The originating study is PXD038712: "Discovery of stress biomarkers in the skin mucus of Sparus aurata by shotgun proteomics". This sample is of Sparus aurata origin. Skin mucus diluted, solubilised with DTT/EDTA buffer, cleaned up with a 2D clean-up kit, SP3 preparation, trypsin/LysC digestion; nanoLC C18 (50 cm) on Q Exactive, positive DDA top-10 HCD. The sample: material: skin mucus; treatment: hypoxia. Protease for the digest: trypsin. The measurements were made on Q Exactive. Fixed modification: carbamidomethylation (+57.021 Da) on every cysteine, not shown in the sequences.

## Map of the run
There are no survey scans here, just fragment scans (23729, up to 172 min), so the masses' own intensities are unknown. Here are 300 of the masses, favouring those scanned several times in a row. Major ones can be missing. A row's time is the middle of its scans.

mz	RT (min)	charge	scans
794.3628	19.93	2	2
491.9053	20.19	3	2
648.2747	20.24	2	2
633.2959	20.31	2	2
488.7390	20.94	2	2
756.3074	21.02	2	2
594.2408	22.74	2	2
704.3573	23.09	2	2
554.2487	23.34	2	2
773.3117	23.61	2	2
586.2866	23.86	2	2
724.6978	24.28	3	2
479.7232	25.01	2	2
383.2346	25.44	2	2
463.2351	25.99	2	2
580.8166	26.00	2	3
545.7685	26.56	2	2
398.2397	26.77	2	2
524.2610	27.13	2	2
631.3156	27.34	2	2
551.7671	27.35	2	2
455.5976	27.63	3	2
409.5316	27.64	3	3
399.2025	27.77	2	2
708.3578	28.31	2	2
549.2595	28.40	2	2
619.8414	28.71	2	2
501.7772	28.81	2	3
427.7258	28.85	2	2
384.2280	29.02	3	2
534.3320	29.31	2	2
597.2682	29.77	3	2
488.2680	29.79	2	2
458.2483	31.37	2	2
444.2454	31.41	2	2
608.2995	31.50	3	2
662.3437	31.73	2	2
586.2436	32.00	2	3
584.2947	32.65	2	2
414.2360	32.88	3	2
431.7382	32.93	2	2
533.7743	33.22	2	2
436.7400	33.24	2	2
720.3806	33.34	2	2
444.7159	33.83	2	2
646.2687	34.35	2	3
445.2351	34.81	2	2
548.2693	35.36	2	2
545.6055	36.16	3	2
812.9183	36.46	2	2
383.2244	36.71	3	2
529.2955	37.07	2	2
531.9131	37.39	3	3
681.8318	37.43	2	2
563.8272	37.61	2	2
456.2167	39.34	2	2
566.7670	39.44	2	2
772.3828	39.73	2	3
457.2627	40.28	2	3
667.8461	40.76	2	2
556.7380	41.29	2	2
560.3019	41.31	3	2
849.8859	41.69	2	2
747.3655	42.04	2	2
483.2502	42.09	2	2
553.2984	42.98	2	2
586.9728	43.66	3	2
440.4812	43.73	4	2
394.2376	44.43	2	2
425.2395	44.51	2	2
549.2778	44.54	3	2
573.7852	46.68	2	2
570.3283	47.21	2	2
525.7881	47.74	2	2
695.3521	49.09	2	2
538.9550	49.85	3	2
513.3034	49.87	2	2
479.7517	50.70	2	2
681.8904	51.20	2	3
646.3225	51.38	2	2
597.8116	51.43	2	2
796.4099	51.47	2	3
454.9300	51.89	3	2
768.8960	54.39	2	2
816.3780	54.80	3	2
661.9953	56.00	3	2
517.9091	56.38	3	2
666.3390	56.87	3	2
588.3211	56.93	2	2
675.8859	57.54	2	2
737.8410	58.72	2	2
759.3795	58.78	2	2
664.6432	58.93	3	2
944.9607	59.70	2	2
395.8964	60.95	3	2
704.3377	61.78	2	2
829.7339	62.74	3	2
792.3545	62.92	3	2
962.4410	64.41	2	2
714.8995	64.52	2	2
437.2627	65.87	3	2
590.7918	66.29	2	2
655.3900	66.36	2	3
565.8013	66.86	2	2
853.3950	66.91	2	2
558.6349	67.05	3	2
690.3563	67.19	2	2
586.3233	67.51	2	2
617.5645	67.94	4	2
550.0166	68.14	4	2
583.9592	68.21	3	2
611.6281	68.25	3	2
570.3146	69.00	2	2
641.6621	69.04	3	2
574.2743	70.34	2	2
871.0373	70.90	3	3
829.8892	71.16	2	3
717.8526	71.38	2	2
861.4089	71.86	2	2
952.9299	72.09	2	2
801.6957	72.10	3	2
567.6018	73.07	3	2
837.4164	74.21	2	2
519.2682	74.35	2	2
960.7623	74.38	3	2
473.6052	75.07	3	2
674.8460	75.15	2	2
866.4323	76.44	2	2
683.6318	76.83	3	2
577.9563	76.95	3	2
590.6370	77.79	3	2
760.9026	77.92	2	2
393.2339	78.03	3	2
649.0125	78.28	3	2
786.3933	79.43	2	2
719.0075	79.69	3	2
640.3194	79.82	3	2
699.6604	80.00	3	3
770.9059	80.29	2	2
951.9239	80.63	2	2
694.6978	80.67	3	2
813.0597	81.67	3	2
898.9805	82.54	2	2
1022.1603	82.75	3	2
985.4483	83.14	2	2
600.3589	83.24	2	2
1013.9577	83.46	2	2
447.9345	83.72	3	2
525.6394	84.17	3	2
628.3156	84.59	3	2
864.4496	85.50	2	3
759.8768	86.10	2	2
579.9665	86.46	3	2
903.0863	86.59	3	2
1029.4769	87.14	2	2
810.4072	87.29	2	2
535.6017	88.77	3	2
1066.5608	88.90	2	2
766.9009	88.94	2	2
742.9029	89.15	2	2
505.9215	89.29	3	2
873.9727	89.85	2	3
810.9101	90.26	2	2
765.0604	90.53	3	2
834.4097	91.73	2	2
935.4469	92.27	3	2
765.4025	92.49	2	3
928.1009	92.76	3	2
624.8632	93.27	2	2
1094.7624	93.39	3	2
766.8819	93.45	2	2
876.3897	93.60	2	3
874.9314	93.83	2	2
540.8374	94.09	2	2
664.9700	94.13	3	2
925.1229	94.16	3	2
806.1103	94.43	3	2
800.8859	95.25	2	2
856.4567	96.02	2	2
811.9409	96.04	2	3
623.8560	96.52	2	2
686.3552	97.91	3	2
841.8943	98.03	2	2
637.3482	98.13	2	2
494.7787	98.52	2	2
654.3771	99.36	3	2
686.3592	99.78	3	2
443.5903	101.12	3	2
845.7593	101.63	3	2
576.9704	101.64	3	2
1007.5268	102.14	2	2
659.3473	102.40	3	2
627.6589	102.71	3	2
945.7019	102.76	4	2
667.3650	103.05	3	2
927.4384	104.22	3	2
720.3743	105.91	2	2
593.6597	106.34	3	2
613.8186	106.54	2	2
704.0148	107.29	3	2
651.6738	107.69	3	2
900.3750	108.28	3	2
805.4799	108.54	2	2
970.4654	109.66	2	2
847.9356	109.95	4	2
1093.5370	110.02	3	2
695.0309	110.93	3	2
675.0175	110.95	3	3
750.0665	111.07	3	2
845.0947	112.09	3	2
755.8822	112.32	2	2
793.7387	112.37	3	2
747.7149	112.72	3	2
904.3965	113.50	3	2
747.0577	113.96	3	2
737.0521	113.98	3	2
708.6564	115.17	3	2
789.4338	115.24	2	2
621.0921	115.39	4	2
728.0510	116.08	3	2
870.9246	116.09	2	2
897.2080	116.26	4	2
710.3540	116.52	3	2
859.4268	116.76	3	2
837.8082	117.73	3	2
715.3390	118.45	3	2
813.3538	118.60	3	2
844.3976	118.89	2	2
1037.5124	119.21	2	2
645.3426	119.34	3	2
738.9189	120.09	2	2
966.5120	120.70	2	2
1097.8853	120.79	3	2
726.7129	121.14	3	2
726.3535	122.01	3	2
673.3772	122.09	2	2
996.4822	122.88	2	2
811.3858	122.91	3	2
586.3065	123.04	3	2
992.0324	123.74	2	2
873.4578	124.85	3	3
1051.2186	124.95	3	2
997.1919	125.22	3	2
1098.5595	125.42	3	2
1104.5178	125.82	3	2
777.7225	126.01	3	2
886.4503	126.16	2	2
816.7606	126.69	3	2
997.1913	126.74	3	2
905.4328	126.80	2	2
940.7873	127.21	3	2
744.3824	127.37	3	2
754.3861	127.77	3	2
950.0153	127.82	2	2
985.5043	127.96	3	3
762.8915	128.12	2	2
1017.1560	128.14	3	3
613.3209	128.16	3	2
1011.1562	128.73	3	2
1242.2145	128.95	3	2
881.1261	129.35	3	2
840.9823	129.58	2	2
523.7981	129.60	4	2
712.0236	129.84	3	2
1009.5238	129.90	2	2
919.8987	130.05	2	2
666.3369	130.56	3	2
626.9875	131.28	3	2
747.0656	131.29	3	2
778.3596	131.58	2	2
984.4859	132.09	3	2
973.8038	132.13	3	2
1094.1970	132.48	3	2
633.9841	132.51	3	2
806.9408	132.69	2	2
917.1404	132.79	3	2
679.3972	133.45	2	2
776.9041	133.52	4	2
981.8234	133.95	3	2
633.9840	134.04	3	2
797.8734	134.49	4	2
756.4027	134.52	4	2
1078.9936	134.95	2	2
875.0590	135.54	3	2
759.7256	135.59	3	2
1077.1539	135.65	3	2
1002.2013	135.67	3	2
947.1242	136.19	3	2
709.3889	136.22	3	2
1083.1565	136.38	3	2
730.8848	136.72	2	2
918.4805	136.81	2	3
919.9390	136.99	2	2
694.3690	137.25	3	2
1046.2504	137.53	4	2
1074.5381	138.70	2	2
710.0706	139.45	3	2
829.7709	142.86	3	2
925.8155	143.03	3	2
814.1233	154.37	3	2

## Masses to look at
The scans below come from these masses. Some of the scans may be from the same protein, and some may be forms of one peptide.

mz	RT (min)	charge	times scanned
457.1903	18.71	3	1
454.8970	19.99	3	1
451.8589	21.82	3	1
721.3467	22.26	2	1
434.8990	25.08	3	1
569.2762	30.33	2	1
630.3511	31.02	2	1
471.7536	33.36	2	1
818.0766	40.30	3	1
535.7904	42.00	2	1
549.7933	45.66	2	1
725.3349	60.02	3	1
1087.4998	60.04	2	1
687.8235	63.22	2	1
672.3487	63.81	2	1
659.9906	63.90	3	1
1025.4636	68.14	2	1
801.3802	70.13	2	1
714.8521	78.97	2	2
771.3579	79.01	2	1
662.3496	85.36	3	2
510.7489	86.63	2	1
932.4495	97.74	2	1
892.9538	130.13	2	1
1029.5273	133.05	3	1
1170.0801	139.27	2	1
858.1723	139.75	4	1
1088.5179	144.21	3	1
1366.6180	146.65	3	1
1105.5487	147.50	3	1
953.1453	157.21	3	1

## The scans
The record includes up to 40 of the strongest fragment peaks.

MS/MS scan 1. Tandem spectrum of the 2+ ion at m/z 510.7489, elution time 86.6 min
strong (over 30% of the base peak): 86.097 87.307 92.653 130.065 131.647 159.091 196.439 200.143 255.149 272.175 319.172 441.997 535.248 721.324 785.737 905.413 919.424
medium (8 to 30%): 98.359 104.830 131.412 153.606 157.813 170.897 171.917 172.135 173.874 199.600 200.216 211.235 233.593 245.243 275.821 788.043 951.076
Sequence: WLWTDGSR 0.90
Protein: Galactose-specific lectin nattectin-like (LOC115585363, A0A671YZV5)
Fragment ions:
86.097 → imm L/I
319.172 → y(3)
159.091 → imm W
535.248 → y(5)
272.175 → a(2)
721.324 → y(6)

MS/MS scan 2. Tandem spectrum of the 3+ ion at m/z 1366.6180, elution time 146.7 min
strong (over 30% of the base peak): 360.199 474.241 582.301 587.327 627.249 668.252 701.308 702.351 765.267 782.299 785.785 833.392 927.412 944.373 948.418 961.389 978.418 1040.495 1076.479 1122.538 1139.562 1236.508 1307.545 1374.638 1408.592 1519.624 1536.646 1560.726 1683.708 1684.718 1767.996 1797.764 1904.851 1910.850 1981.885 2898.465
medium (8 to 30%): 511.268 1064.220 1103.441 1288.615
Sequence: TDSSNYNPVPLWNAGCQIVALNFQTACQDMDLNQGR 0.99
Protein: Phosphoinositide phospholipase C (PLCD1, A0A671Y6Q8)
Fragment ions:
1797.764 → y(15)
1307.545 → y(11)
1236.508 → y(10)
1981.885 → y(17)
1408.592 → y(12)
978.418 → b(9)
474.241 → y(4)
587.327 → y(5)
702.351 → y(6)
961.389 → b(9)-NH3
948.418 → y(8)
1684.718 → y(14)+i
1536.646 → y(13)
765.267 → b(7)-NH3
1076.479 → y(9)
1560.726 → y(27)^2
833.392 → y(7)
668.252 → b(6)
782.299 → b(7)
1910.850 → y(16)
582.301 → int. PLWNA
1519.624 → y(13)-NH3
1683.708 → y(14)
360.199 → y(3)
1374.638 → b(12)
511.268 → int. PLWN

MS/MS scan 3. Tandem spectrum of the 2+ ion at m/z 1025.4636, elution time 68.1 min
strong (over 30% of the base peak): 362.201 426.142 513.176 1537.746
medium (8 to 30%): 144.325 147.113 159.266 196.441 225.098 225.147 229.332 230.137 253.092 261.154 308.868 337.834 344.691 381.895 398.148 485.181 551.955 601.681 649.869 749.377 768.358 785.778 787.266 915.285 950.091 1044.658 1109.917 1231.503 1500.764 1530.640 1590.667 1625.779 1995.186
Sequence: [Acetyl]-MDHSPTTSSLMASSNVTNK 0.90
Protein: Heterogeneous nuclear ribonucleoprotein C (LOC115572462, A0A671WNG3)
Fragment ions:
513.176 → b(4)
1537.746 → y(15)
426.142 → b(3)
362.201 → y(3)
261.154 → y(2)
749.377 → y(7)
485.181 → a(4)
398.148 → a(3)
147.113 → y(1)
225.098 → int. HS
253.092 → int. DH

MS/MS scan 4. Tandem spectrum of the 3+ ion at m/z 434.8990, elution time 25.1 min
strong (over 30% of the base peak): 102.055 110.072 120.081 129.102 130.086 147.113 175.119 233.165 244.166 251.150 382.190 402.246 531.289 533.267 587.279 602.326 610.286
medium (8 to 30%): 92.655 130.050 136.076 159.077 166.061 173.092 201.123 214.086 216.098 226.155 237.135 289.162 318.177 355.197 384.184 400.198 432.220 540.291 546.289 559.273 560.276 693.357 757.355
Sequence: VHYVGTLTNGNK 0.99
Protein: peptidylprolyl isomerase (LOC115572251, A0A671TUY9)
Fragment ions:
129.102 → y(1)-H2O
382.190 → b(3)-H2O
147.113 → y(1)
110.072 → imm H
533.267 → y(5)
130.086 → y(1)-NH3
237.135 → b(2)
432.220 → y(4)
400.198 → b(3)
318.177 → y(3)
136.076 → imm Y

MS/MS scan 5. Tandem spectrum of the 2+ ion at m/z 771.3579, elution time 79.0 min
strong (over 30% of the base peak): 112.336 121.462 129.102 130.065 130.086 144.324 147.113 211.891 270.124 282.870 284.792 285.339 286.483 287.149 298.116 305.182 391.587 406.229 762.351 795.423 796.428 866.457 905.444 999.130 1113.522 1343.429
Sequence: QWNSCAFLETSAK 0.99
Protein: Ras-related protein Rap-1b (rap1b, A0A671W9H3)
Fragment ions:
130.086 → y(1)-NH3
866.457 → y(8)
129.102 → y(1)-H2O
406.229 → y(4)
147.113 → y(1)
1113.522 → y(10)
298.116 → b(2)-NH3
305.182 → y(3)
762.351 → precursor-H2O^2
287.149 → a(2)
795.423 → y(7)

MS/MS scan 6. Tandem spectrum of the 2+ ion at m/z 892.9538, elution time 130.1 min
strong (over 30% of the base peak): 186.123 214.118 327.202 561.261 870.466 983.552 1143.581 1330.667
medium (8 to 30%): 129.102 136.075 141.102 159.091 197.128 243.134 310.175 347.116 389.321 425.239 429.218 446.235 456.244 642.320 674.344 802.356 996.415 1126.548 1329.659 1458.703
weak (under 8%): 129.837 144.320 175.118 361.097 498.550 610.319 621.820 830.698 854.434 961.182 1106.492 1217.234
Sequence: NVLEWCLPVIDANNK 0.99
Protein: Coatomer subunit delta (ARCN1, A0A671UKN7)
Fragment ions:
870.466 → y(8)
186.123 → a(2)
214.118 → b(2)
1143.581 → y(10)
327.202 → b(3)
1330.667 → y(11)+i
561.261 → y(5)
983.552 → y(9)
1329.659 → y(11)
446.235 → y(4)
456.244 → b(4)
674.344 → y(6)
243.134 → int. LE
129.102 → y(1)-H2O
159.091 → imm W
197.128 → int. PV
425.239 → int. PVID
1126.548 → y(10)-NH3
310.175 → b(3)-NH3
1458.703 → y(12)
642.320 → b(5)
347.116 → int. WC
802.356 → b(6)
610.319 → int. PVIDAN

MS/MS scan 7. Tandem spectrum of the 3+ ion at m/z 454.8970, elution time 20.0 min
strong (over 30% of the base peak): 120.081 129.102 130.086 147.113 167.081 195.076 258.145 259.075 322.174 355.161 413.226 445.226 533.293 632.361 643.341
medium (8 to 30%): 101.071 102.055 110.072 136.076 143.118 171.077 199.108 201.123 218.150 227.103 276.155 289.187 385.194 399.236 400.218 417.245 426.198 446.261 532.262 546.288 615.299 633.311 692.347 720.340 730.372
Sequence: NNRFTSPEQAAK 0.99
Protein: Heterogeneous nuclear ribonucleoprotein L (HNRNPL, A0A671URG9)
Fragment ions:
129.102 → y(1)-H2O
643.341 → y(6)
147.113 → y(1)
130.086 → y(1)-NH3
322.174 → y(6)^2
120.081 → imm F
355.161 → int. PEQ
101.071 → imm Q
546.288 → y(5)
385.194 → b(3)
201.123 → y(2)-NH3
417.245 → y(4)
227.103 → int. PE
400.218 → y(4)-NH3
720.340 → b(6)
615.299 → b(5)-H2O
426.198 → int. PEQA
102.055 → imm E
218.150 → y(2)
289.187 → y(3)
633.311 → b(5)
532.262 → b(4)
730.372 → y(7)
692.347 → a(6)
199.108 → int. PE-CO
399.236 → y(4)-H2O

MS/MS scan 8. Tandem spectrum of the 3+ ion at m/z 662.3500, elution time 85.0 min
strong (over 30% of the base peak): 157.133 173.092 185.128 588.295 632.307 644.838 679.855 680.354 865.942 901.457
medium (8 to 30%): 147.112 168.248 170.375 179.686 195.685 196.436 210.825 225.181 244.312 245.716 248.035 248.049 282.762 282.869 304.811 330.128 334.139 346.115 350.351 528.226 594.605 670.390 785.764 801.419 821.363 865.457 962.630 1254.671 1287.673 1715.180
Sequence: ALAEELAPERGFLPAGSEK 0.90
Protein: Betaine-homocysteine methyltransferase (LOC115592654, A0A671VFF0)
Fragment ions:
157.133 → a(2)
588.295 → y(6)
680.354 → b(7)-H2O
185.128 → b(2)
679.855 → y(13)^2
173.092 → y(3)-H2O^2
330.128 → int. AEE
1287.673 → y(12)
147.112 → y(1)

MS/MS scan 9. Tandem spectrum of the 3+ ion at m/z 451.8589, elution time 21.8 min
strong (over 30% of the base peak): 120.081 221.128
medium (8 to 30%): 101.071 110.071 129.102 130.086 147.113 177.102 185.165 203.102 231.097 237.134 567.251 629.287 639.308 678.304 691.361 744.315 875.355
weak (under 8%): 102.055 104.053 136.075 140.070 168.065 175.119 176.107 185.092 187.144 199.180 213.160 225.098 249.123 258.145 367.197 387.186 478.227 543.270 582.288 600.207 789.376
Sequence: TFTEMDSHEEK 0.99
Protein: Coatomer subunit delta (ARCN1, A0A671UKN7)
Fragment ions:
120.081 → imm F
221.128 → a(2)
203.102 → y(3)^2
129.102 → y(1)-H2O
110.071 → imm H
231.097 → int. TE
875.355 → y(7)
147.113 → y(1)
744.315 → y(6)
130.086 → y(1)-NH3
629.287 → y(5)
102.055 → imm E
258.145 → y(2)-H2O
249.123 → b(2)
387.186 → y(3)-H2O
225.098 → int. SH
104.053 → imm M
Likely also present: VHSEGGFGSQGYK (3+, m/z 451.55): b(2) 237.134, y(3) 367.197, b(6) 567.251, y(5) 582.288, y(6) 639.308

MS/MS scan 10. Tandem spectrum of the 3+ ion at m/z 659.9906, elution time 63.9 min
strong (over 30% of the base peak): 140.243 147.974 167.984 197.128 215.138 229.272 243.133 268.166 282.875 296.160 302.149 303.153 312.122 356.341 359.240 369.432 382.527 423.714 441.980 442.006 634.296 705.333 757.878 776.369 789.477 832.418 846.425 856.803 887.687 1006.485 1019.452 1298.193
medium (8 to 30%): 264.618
Sequence: QRFTGQQINEAACDLAR 0.90
Protein: Betaine-homocysteine methyltransferase (LOC115592654, A0A671VFF0)
Fragment ions:
705.333 → y(6)
1019.452 → y(9)
359.240 → y(3)
846.425 → b(7)
776.369 → y(7)
634.296 → y(5)
423.714 → b(7)^2

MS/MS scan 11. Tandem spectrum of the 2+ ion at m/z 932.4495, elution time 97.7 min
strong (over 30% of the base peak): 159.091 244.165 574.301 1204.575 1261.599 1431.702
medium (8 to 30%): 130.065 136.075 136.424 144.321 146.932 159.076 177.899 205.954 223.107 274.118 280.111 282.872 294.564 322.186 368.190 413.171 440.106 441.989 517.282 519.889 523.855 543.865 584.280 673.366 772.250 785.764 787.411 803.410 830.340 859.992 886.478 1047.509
Sequence: none found

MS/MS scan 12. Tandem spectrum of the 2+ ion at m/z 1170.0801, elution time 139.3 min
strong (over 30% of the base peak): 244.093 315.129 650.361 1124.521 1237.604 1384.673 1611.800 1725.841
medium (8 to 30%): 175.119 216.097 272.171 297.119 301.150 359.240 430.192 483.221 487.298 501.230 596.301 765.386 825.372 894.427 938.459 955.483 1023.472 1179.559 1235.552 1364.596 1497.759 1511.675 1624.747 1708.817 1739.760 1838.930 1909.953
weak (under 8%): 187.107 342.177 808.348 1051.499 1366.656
Sequence: SVNEALNNLFITEEDYQALR 0.99
Protein: Clathrin heavy chain (cltca, A0A671V0B5)
Fragment ions:
1384.673 → y(11)
1124.521 → y(9)
1237.604 → y(10)
1725.841 → y(14)
650.361 → y(5)
1611.800 → y(13)
315.129 → int. NEA
244.093 → int. NE
1838.930 → y(15)
1497.759 → y(12)
1023.472 → y(8)
894.427 → y(7)
483.221 → b(5)-H2O
501.230 → b(5)
175.119 → y(1)
359.240 → y(3)
765.386 → y(6)
955.483 → b(9)
301.150 → b(3)
430.192 → b(4)
938.459 → b(9)-NH3
596.301 → b(6)-H2O
1708.817 → y(14)-NH3
487.298 → y(4)
297.119 → int. NEA-H2O
825.372 → b(8)-NH3
1909.953 → y(16)
216.097 → int. NE-CO
342.177 → int. LNN
187.107 → b(2)
1366.656 → y(11)-H2O

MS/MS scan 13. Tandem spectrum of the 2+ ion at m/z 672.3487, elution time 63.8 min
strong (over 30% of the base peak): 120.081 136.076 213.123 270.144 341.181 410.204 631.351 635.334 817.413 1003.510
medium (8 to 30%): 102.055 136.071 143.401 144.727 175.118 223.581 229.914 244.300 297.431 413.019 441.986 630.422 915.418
Sequence: [Acetyl]-AVGASVGESQLQR 0.99
Protein: FYVE and coiled-coil domain-containing protein 1 (FYCO1, A0A671V9P5)
Fragment ions:
817.413 → y(7)
270.144 → b(3)
1003.510 → y(9)
410.204 → b(5)-H2O
631.351 → y(5)
213.123 → b(2)
341.181 → b(4)
102.055 → imm E
175.118 → y(1)

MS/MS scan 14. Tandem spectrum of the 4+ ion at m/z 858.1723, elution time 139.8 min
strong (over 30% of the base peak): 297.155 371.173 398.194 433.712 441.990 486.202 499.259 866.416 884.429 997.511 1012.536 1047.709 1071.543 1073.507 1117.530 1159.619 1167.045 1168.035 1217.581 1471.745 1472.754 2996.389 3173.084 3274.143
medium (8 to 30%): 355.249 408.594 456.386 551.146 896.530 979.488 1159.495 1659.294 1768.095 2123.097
Sequence: HMSSILGSALVTSPLCDGMPTNFPSPEELRGK as its M+1 isotope 0.60; alternatively something else 0.40
Protein: Phosphoinositide phospholipase C (PLCD1, A0A671Y6Q8), if the peptide is right
Fragment ions:
1012.536 → y(9)
433.712 → b(9)-H2O^2
884.429 → b(9)
1472.754 → y(13)+i
1471.745 → y(13)
997.511 → b(10)
1159.619 → y(10)
398.194 → b(8)-H2O^2
499.259 → b(10)^2
486.202 → int. PLCD
866.416 → b(9)-H2O
1167.045 → y(21)^2
371.173 → int. PLC

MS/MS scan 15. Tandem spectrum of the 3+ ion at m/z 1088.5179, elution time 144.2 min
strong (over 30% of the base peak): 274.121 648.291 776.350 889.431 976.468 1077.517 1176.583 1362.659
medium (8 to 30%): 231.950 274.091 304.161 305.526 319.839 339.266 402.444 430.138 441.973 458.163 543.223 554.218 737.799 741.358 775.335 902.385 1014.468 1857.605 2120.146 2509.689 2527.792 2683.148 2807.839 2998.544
Sequence: ICPGDPNFIGFINNNDIWVTSIQTNEER 0.90
Protein: dipeptidyl-peptidase IV (DPP9, A0A671VDL2)
Fragment ions:
1077.517 → y(9)
1362.659 → y(11)
1176.583 → y(10)
776.350 → y(6)
976.468 → y(8)
274.121 → b(2)
648.291 → y(5)
889.431 → y(7)
1014.468 → b(9)
304.161 → y(2)
458.163 → int. NNND
543.223 → b(5)
430.138 → int. CPGD

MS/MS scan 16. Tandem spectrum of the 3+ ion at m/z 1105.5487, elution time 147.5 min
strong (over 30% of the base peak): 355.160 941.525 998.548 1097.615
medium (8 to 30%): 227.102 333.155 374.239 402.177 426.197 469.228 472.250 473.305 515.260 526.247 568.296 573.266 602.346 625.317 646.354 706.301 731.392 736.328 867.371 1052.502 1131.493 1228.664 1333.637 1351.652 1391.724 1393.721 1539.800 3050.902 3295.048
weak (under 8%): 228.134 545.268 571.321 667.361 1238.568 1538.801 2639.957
Sequence: GFQSILGGEYDALPEQAFYMVGPIEEVVQK 0.99
Protein: ATP synthase subunit beta (ATP5F1B, A0A671YXY2)
Fragment ions:
998.548 → y(9)
941.525 → y(8)
1097.615 → y(10)
355.160 → int. PEQ
1228.664 → y(11)
426.197 → int. PEQA
1333.637 → b(13)-H2O
227.102 → int. PE
515.260 → b(5)-H2O
402.177 → b(4)-H2O
1391.724 → y(12)
1351.652 → b(13)
374.239 → y(3)
473.305 → y(4)
736.328 → int. PEQAFY
731.392 → y(6)
469.228 → int. PIEE
602.346 → y(5)
573.266 → int. PEQAF
333.155 → b(3)
1052.502 → b(10)
646.354 → b(6)
568.296 → int. PIEEV
1539.800 → y(13)+i
228.134 → int. VQ
667.361 → int. PIEEVV
1238.568 → b(12)
1538.801 → y(13)

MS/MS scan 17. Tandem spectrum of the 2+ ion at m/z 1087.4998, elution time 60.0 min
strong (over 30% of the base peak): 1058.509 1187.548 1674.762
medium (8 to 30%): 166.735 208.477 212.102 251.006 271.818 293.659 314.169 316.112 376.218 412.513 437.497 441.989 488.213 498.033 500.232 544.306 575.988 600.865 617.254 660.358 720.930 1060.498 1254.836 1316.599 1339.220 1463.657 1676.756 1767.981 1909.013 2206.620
Sequence: LAEDAPNFEEPSSENPATQK 0.90
Protein: Eukaryotic translation initiation factor 4 gamma 2 (EIF4G2, A0A671XJ53)
Fragment ions:
1058.509 → y(10)
1674.762 → y(15)
1187.548 → y(11)
544.306 → y(5)
617.254 → int. PNFEE
1463.657 → y(13)
488.213 → int. PNFE
212.102 → int. PN
316.112 → int. AED
1316.599 → y(12)
500.232 → b(5)
376.218 → y(3)
314.169 → b(3)

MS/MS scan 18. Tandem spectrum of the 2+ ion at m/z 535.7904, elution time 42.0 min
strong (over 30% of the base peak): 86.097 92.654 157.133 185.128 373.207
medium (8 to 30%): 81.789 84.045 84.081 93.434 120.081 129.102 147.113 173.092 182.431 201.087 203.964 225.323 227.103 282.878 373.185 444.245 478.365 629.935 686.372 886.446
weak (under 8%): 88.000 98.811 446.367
Sequence: ALAEELAPEK 0.99
Protein: a variant or close relative of Betaine-homocysteine methyltransferase (LOC115592654, A0A671VFF0)
Fragment ions:
157.133 → a(2)
86.097 → imm L/I
373.207 → y(3)
185.128 → b(2)
886.446 → y(8)
686.372 → y(6)
201.087 → int. AE
444.245 → y(4)
227.103 → int. PE
147.113 → y(1)
173.092 → int. AE-CO
129.102 → y(1)-H2O
84.081 → imm K-NH3
84.045 → imm E-H2O

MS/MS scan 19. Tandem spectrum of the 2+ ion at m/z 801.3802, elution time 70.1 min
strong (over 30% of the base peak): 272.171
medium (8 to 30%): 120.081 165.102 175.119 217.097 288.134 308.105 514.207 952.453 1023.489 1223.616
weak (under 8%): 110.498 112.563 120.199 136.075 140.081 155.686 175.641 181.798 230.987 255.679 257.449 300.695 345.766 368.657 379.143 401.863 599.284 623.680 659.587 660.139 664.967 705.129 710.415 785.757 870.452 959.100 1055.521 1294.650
Sequence: none found

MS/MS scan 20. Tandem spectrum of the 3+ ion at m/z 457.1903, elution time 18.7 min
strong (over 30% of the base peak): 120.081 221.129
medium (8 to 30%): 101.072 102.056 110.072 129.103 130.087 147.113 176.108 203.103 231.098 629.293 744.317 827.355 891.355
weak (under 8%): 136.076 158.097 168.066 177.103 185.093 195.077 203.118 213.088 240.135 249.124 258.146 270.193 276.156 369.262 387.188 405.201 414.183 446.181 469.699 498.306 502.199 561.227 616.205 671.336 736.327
Relative to scan 9, the neutral mass is about 15.99 Da heavier. Recurring here: scan 9's b(2), y(1), y(3)^2, y(5) and y(6). Moved by the same mass: that scan's y(7) to 891.355.
Sequence: TFTEM[Oxidation]DSHEEK 0.99
Protein: Coatomer subunit delta (ARCN1, A0A671UKN7)
Fragment ions:
221.129 → a(2)
120.081 → imm F
203.103 → y(3)^2
129.103 → y(1)-H2O
147.113 → y(1)
231.098 → int. TE
629.293 → y(5)
130.087 → y(1)-NH3
891.355 → y(7)
827.355 → y(7)-CH4SO
744.317 → y(6)
102.056 → imm E
110.072 → imm H
561.227 → y(9)^2
249.124 → b(2)
258.146 → y(2)-H2O
446.181 → y(7)^2
414.183 → y(7)-CH4SO^2
213.088 → int. TE-H2O
387.188 → y(3)-H2O
276.156 → y(2)
405.201 → y(3)

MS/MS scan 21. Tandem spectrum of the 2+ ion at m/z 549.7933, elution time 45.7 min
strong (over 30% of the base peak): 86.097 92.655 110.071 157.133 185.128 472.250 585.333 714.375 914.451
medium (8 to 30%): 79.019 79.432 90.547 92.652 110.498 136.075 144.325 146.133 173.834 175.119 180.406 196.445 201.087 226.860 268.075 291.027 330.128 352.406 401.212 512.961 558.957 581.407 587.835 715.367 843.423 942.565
Sequence: ALAEELAPER 0.99
Protein: Betaine-homocysteine methyltransferase (LOC115592654, A0A671VFF0)
Fragment ions:
157.133 → a(2)
185.128 → b(2)
86.097 → imm L/I
472.250 → y(4)
585.333 → y(5)
714.375 → y(6)
914.451 → y(8)
175.119 → y(1)
330.128 → int. AEE
401.212 → y(3)
843.423 → y(7)
201.087 → int. AE

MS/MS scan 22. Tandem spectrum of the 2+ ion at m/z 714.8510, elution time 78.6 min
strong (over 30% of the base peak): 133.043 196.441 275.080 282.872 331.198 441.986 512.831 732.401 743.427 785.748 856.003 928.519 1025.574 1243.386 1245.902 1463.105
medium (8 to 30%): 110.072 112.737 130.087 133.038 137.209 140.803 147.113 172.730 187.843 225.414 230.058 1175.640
Sequence: CNEPPVWSQLAK 0.90
Protein: a variant or close relative of Clathrin heavy chain (cltca, A0A671V0B5)
Fragment ions:
1025.574 → y(9)
275.080 → b(2)
928.519 → y(8)
732.401 → y(6)
133.043 → a(1)
147.113 → y(1)
130.087 → y(1)-NH3

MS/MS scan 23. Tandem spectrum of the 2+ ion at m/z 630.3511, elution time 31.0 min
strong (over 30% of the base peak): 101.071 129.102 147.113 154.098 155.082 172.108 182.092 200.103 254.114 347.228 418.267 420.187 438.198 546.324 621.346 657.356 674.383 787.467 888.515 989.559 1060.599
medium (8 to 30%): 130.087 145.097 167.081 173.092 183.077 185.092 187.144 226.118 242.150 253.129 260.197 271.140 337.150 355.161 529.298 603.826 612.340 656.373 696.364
Sequence: QAATTLQQASLK 0.99
Protein: Stress-70 protein, mitochondrial (HSPA9, A0A671VRA1)
Fragment ions:
621.346 → precursor-H2O^2
674.383 → y(6)
787.467 → y(7)
172.108 → a(2)
888.515 → y(8)
200.103 → b(2)
182.092 → b(2)-H2O
155.082 → int. AT-H2O
129.102 → y(1)-H2O
147.113 → y(1)
1060.599 → y(10)
546.324 → y(5)
989.559 → y(9)
418.267 → y(4)
657.356 → y(6)-NH3
347.228 → y(3)
101.071 → a(1)
254.114 → b(3)-NH3
130.087 → y(1)-NH3
355.161 → b(4)-NH3
271.140 → b(3)
529.298 → y(5)-NH3
183.077 → b(2)-NH3
696.364 → b(7)-H2O
253.129 → b(3)-H2O
260.197 → y(2)
145.097 → int. AT-CO
656.373 → y(6)-H2O
242.150 → int. LQ
173.092 → int. AT

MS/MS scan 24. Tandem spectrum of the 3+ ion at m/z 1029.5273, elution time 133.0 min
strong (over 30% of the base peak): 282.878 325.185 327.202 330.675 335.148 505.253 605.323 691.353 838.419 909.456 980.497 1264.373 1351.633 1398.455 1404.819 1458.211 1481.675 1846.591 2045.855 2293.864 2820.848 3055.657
Sequence: LVNPIQGSTLDQVQLEQNEAAFSVAVCR 0.90
Protein: Splicing factor 3B subunit 3 (SF3B3, A0A671VBP0)
Fragment ions:
691.353 → y(6)
838.419 → y(7)
505.253 → y(4)
909.456 → y(8)
327.202 → b(3)
1351.633 → y(12)
980.497 → y(9)
335.148 → y(2)
325.185 → int. NPI

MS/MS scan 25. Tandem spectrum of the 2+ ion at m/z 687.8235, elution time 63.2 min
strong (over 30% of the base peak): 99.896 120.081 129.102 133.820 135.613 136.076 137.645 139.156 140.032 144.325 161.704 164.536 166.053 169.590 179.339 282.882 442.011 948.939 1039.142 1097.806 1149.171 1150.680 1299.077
Sequence: none found

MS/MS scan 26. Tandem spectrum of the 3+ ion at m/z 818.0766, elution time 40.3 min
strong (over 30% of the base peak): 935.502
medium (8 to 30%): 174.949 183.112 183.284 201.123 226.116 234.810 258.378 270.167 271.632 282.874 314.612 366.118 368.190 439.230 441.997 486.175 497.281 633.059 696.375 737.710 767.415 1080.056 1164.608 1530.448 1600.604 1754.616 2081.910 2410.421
Sequence: AVGASASSQ[Deamidated]GSDLRTQPAAQAPQPR 0.40; alternatively AVGASASSQGSDLRTQ[Deamidated]PAAQAPQPR 0.10; alternatively AVGASASSQGSDLRTQPAAQAPQPR as its M+1 isotope 0.10; alternatively something else 0.40
Protein: 3-phosphoinositide-dependent protein kinase 1 (PDPK1, A0A671WI52), if the peptide is right
Fragment ions (best match):
935.502 → y(9)
497.281 → y(4)
767.415 → y(7)
696.375 → y(6)
368.190 → b(5)-H2O
1164.608 → y(11)
439.230 → b(6)-H2O
226.116 → int. QP

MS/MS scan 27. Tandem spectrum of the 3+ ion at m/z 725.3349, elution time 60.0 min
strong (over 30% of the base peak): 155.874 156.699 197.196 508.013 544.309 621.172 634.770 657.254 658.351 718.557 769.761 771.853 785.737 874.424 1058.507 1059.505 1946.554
Sequence: LAEDAPNFEEPSSENPATQK 0.60; alternatively something else 0.40
Protein: Eukaryotic translation initiation factor 4 gamma 2 (EIF4G2, A0A671XJ53), if the peptide is right
Fragment ions:
544.309 → y(5)
1058.507 → y(10)
658.351 → y(6)
874.424 → y(8)

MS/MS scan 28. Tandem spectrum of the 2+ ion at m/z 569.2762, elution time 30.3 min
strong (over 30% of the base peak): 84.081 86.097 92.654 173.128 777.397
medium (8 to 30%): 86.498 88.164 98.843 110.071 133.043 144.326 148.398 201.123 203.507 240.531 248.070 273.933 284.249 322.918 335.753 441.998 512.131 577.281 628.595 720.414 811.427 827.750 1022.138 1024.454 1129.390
Sequence: LSCSLEEATK 0.90
Protein: Regulator of nonsense transcripts 2 (UPF2, A0A671Y960)
Fragment ions:
86.097 → imm L/I
173.128 → a(2)
84.081 → imm K-NH3
777.397 → y(7)
577.281 → y(5)
201.123 → b(2)
1024.454 → y(9)
133.043 → imm C(cam)

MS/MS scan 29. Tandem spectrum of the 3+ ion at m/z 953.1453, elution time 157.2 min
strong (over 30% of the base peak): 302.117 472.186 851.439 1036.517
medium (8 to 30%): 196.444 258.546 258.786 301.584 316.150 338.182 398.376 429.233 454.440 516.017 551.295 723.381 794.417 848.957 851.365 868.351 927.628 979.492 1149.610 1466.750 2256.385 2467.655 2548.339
Sequence: [Acetyl]-MQSTTNYLWLISDLLGQGATANVYR 0.90
Protein: Serine/threonine-protein kinase TBK1 (TBK1, A0A671WL41)
Fragment ions:
1036.517 → y(10)
302.117 → b(2)
851.439 → y(8)
472.186 → b(4)-H2O
723.381 → y(6)
1149.610 → y(11)
794.417 → y(7)
868.351 → b(7)
979.492 → y(9)
429.233 → int. LISD
316.150 → int. ISD
338.182 → y(2)
551.295 → y(4)

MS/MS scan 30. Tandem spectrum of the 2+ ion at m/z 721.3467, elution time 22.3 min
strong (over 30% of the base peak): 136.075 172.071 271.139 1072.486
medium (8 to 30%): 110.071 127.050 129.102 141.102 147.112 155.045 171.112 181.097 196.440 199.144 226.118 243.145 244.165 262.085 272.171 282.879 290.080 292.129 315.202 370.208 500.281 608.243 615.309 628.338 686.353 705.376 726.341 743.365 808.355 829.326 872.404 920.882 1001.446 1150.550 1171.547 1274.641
Sequence: GNVVAEEQDGQAPK 0.99
Protein: Ribosome production factor 2 homolog (RPF2, A0A671U0M9)
Fragment ions:
271.139 → b(3)
172.071 → b(2)
1072.486 → y(10)
244.165 → y(2)
500.281 → y(5)
1001.446 → y(9)
243.145 → a(3)
129.102 → y(1)-H2O
872.404 → y(8)
1171.547 → y(11)
315.202 → y(3)
147.112 → y(1)
726.341 → y(7)-NH3
743.365 → y(7)
615.309 → y(6)
171.112 → int. VA
155.045 → b(2)-NH3
370.208 → b(4)
199.144 → int. VV

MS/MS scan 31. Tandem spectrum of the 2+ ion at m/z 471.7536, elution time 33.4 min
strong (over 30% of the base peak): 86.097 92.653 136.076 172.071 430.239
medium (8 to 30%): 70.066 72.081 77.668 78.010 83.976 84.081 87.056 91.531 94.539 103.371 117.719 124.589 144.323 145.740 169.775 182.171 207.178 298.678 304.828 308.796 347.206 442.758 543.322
Sequence: NGDILPSAR 0.90
Protein: Phosphoinositide phospholipase C (PLCD1, A0A671Y6Q8)
Fragment ions:
86.097 → imm L/I
430.239 → y(4)
172.071 → b(2)
70.066 → imm P
543.322 → y(5)
87.056 → a(1)

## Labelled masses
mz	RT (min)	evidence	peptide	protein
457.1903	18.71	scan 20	TFTEM[Oxidation]DSHEEK	ARCN1
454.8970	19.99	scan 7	NNRFTSPEQAAK	HNRNPL
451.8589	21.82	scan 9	TFTEMDSHEEK	ARCN1
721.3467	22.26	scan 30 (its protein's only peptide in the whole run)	GNVVAEEQDGQAPK	RPF2 (rests on one peptide)
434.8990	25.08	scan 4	VHYVGTLTNGNK	peptidylprolyl isomerase (A0A671TUY9)
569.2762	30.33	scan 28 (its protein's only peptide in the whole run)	LSCSLEEATK	UPF2 (rests on one peptide)
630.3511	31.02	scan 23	QAATTLQQASLK	HSPA9
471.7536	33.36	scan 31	NGDILPSAR	PLCD1
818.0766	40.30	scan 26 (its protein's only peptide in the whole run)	AVGASASSQ[Deamidated]GSDLRTQPAAQAPQPR (only a guess)	PDPK1, if the peptide is right (rests on one peptide)
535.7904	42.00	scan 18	ALAEELAPEK	a variant or close relative of Betaine-homocysteine methyltransferase (A0A671VFF0)
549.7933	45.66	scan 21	ALAEELAPER	Betaine-homocysteine methyltransferase (A0A671VFF0)
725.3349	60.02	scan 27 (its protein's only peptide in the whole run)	LAEDAPNFEEPSSENPATQK (uncertain)	EIF4G2, if the peptide is right (rests on one peptide)
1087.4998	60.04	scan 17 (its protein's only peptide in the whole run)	LAEDAPNFEEPSSENPATQK	EIF4G2 (rests on one peptide)
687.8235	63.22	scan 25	not assigned	-
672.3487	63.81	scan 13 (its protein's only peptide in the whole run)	[Acetyl]-AVGASVGESQLQR	FYCO1 (rests on one peptide)
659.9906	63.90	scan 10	QRFTGQQINEAACDLAR	Betaine-homocysteine methyltransferase (A0A671VFF0)
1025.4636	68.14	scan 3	[Acetyl]-MDHSPTTSSLMASSNVTNK	Heterogeneous nuclear ribonucleoprotein C (A0A671WNG3)
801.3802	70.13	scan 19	not assigned	-
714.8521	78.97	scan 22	CNEPPVWSQLAK	a variant or close relative of cltca
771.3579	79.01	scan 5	QWNSCAFLETSAK	rap1b
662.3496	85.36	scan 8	ALAEELAPERGFLPAGSEK	Betaine-homocysteine methyltransferase (A0A671VFF0)
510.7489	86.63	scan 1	WLWTDGSR	Galactose-specific lectin nattectin-like (A0A671YZV5)
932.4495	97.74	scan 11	not assigned	-
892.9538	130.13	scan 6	NVLEWCLPVIDANNK	ARCN1
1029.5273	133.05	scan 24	LVNPIQGSTLDQVQLEQNEAAFSVAVCR	SF3B3
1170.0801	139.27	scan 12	SVNEALNNLFITEEDYQALR	cltca
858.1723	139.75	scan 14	HMSSILGSALVTSPLCDGMPTNFPSPEELRGK as its M+1 isotope (uncertain)	PLCD1, if the peptide is right
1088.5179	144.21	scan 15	ICPGDPNFIGFINNNDIWVTSIQTNEER	DPP9
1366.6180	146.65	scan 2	TDSSNYNPVPLWNAGCQIVALNFQTACQDMDLNQGR	PLCD1
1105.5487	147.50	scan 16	GFQSILGGEYDALPEQAFYMVGPIEEVVQK	ATP5F1B
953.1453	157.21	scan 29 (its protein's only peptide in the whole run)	[Acetyl]-MQSTTNYLWLISDLLGQGATANVYR	TBK1 (rests on one peptide)

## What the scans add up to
- Scans 2 and 31: 2 peptides of Phosphoinositide phospholipase C (PLCD1, A0A671Y6Q8). These scans cover residues 555-590 and 737-745 of its 756 residues. Scan 14 may belong here too.
- Scans 6, 9 and 20: 2 peptides of Coatomer subunit delta (ARCN1, A0A671UKN7). These scans cover residues 144-154 and 447-461 of its 522 residues.
- Scans 8, 10, 18 and 21: 4 peptides of Betaine-homocysteine methyltransferase (LOC115592654, A0A671VFF0) or of its close relatives.
- Scans 12 and 22: 2 peptides of Clathrin heavy chain (cltca, A0A671V0B5) or of its close relatives.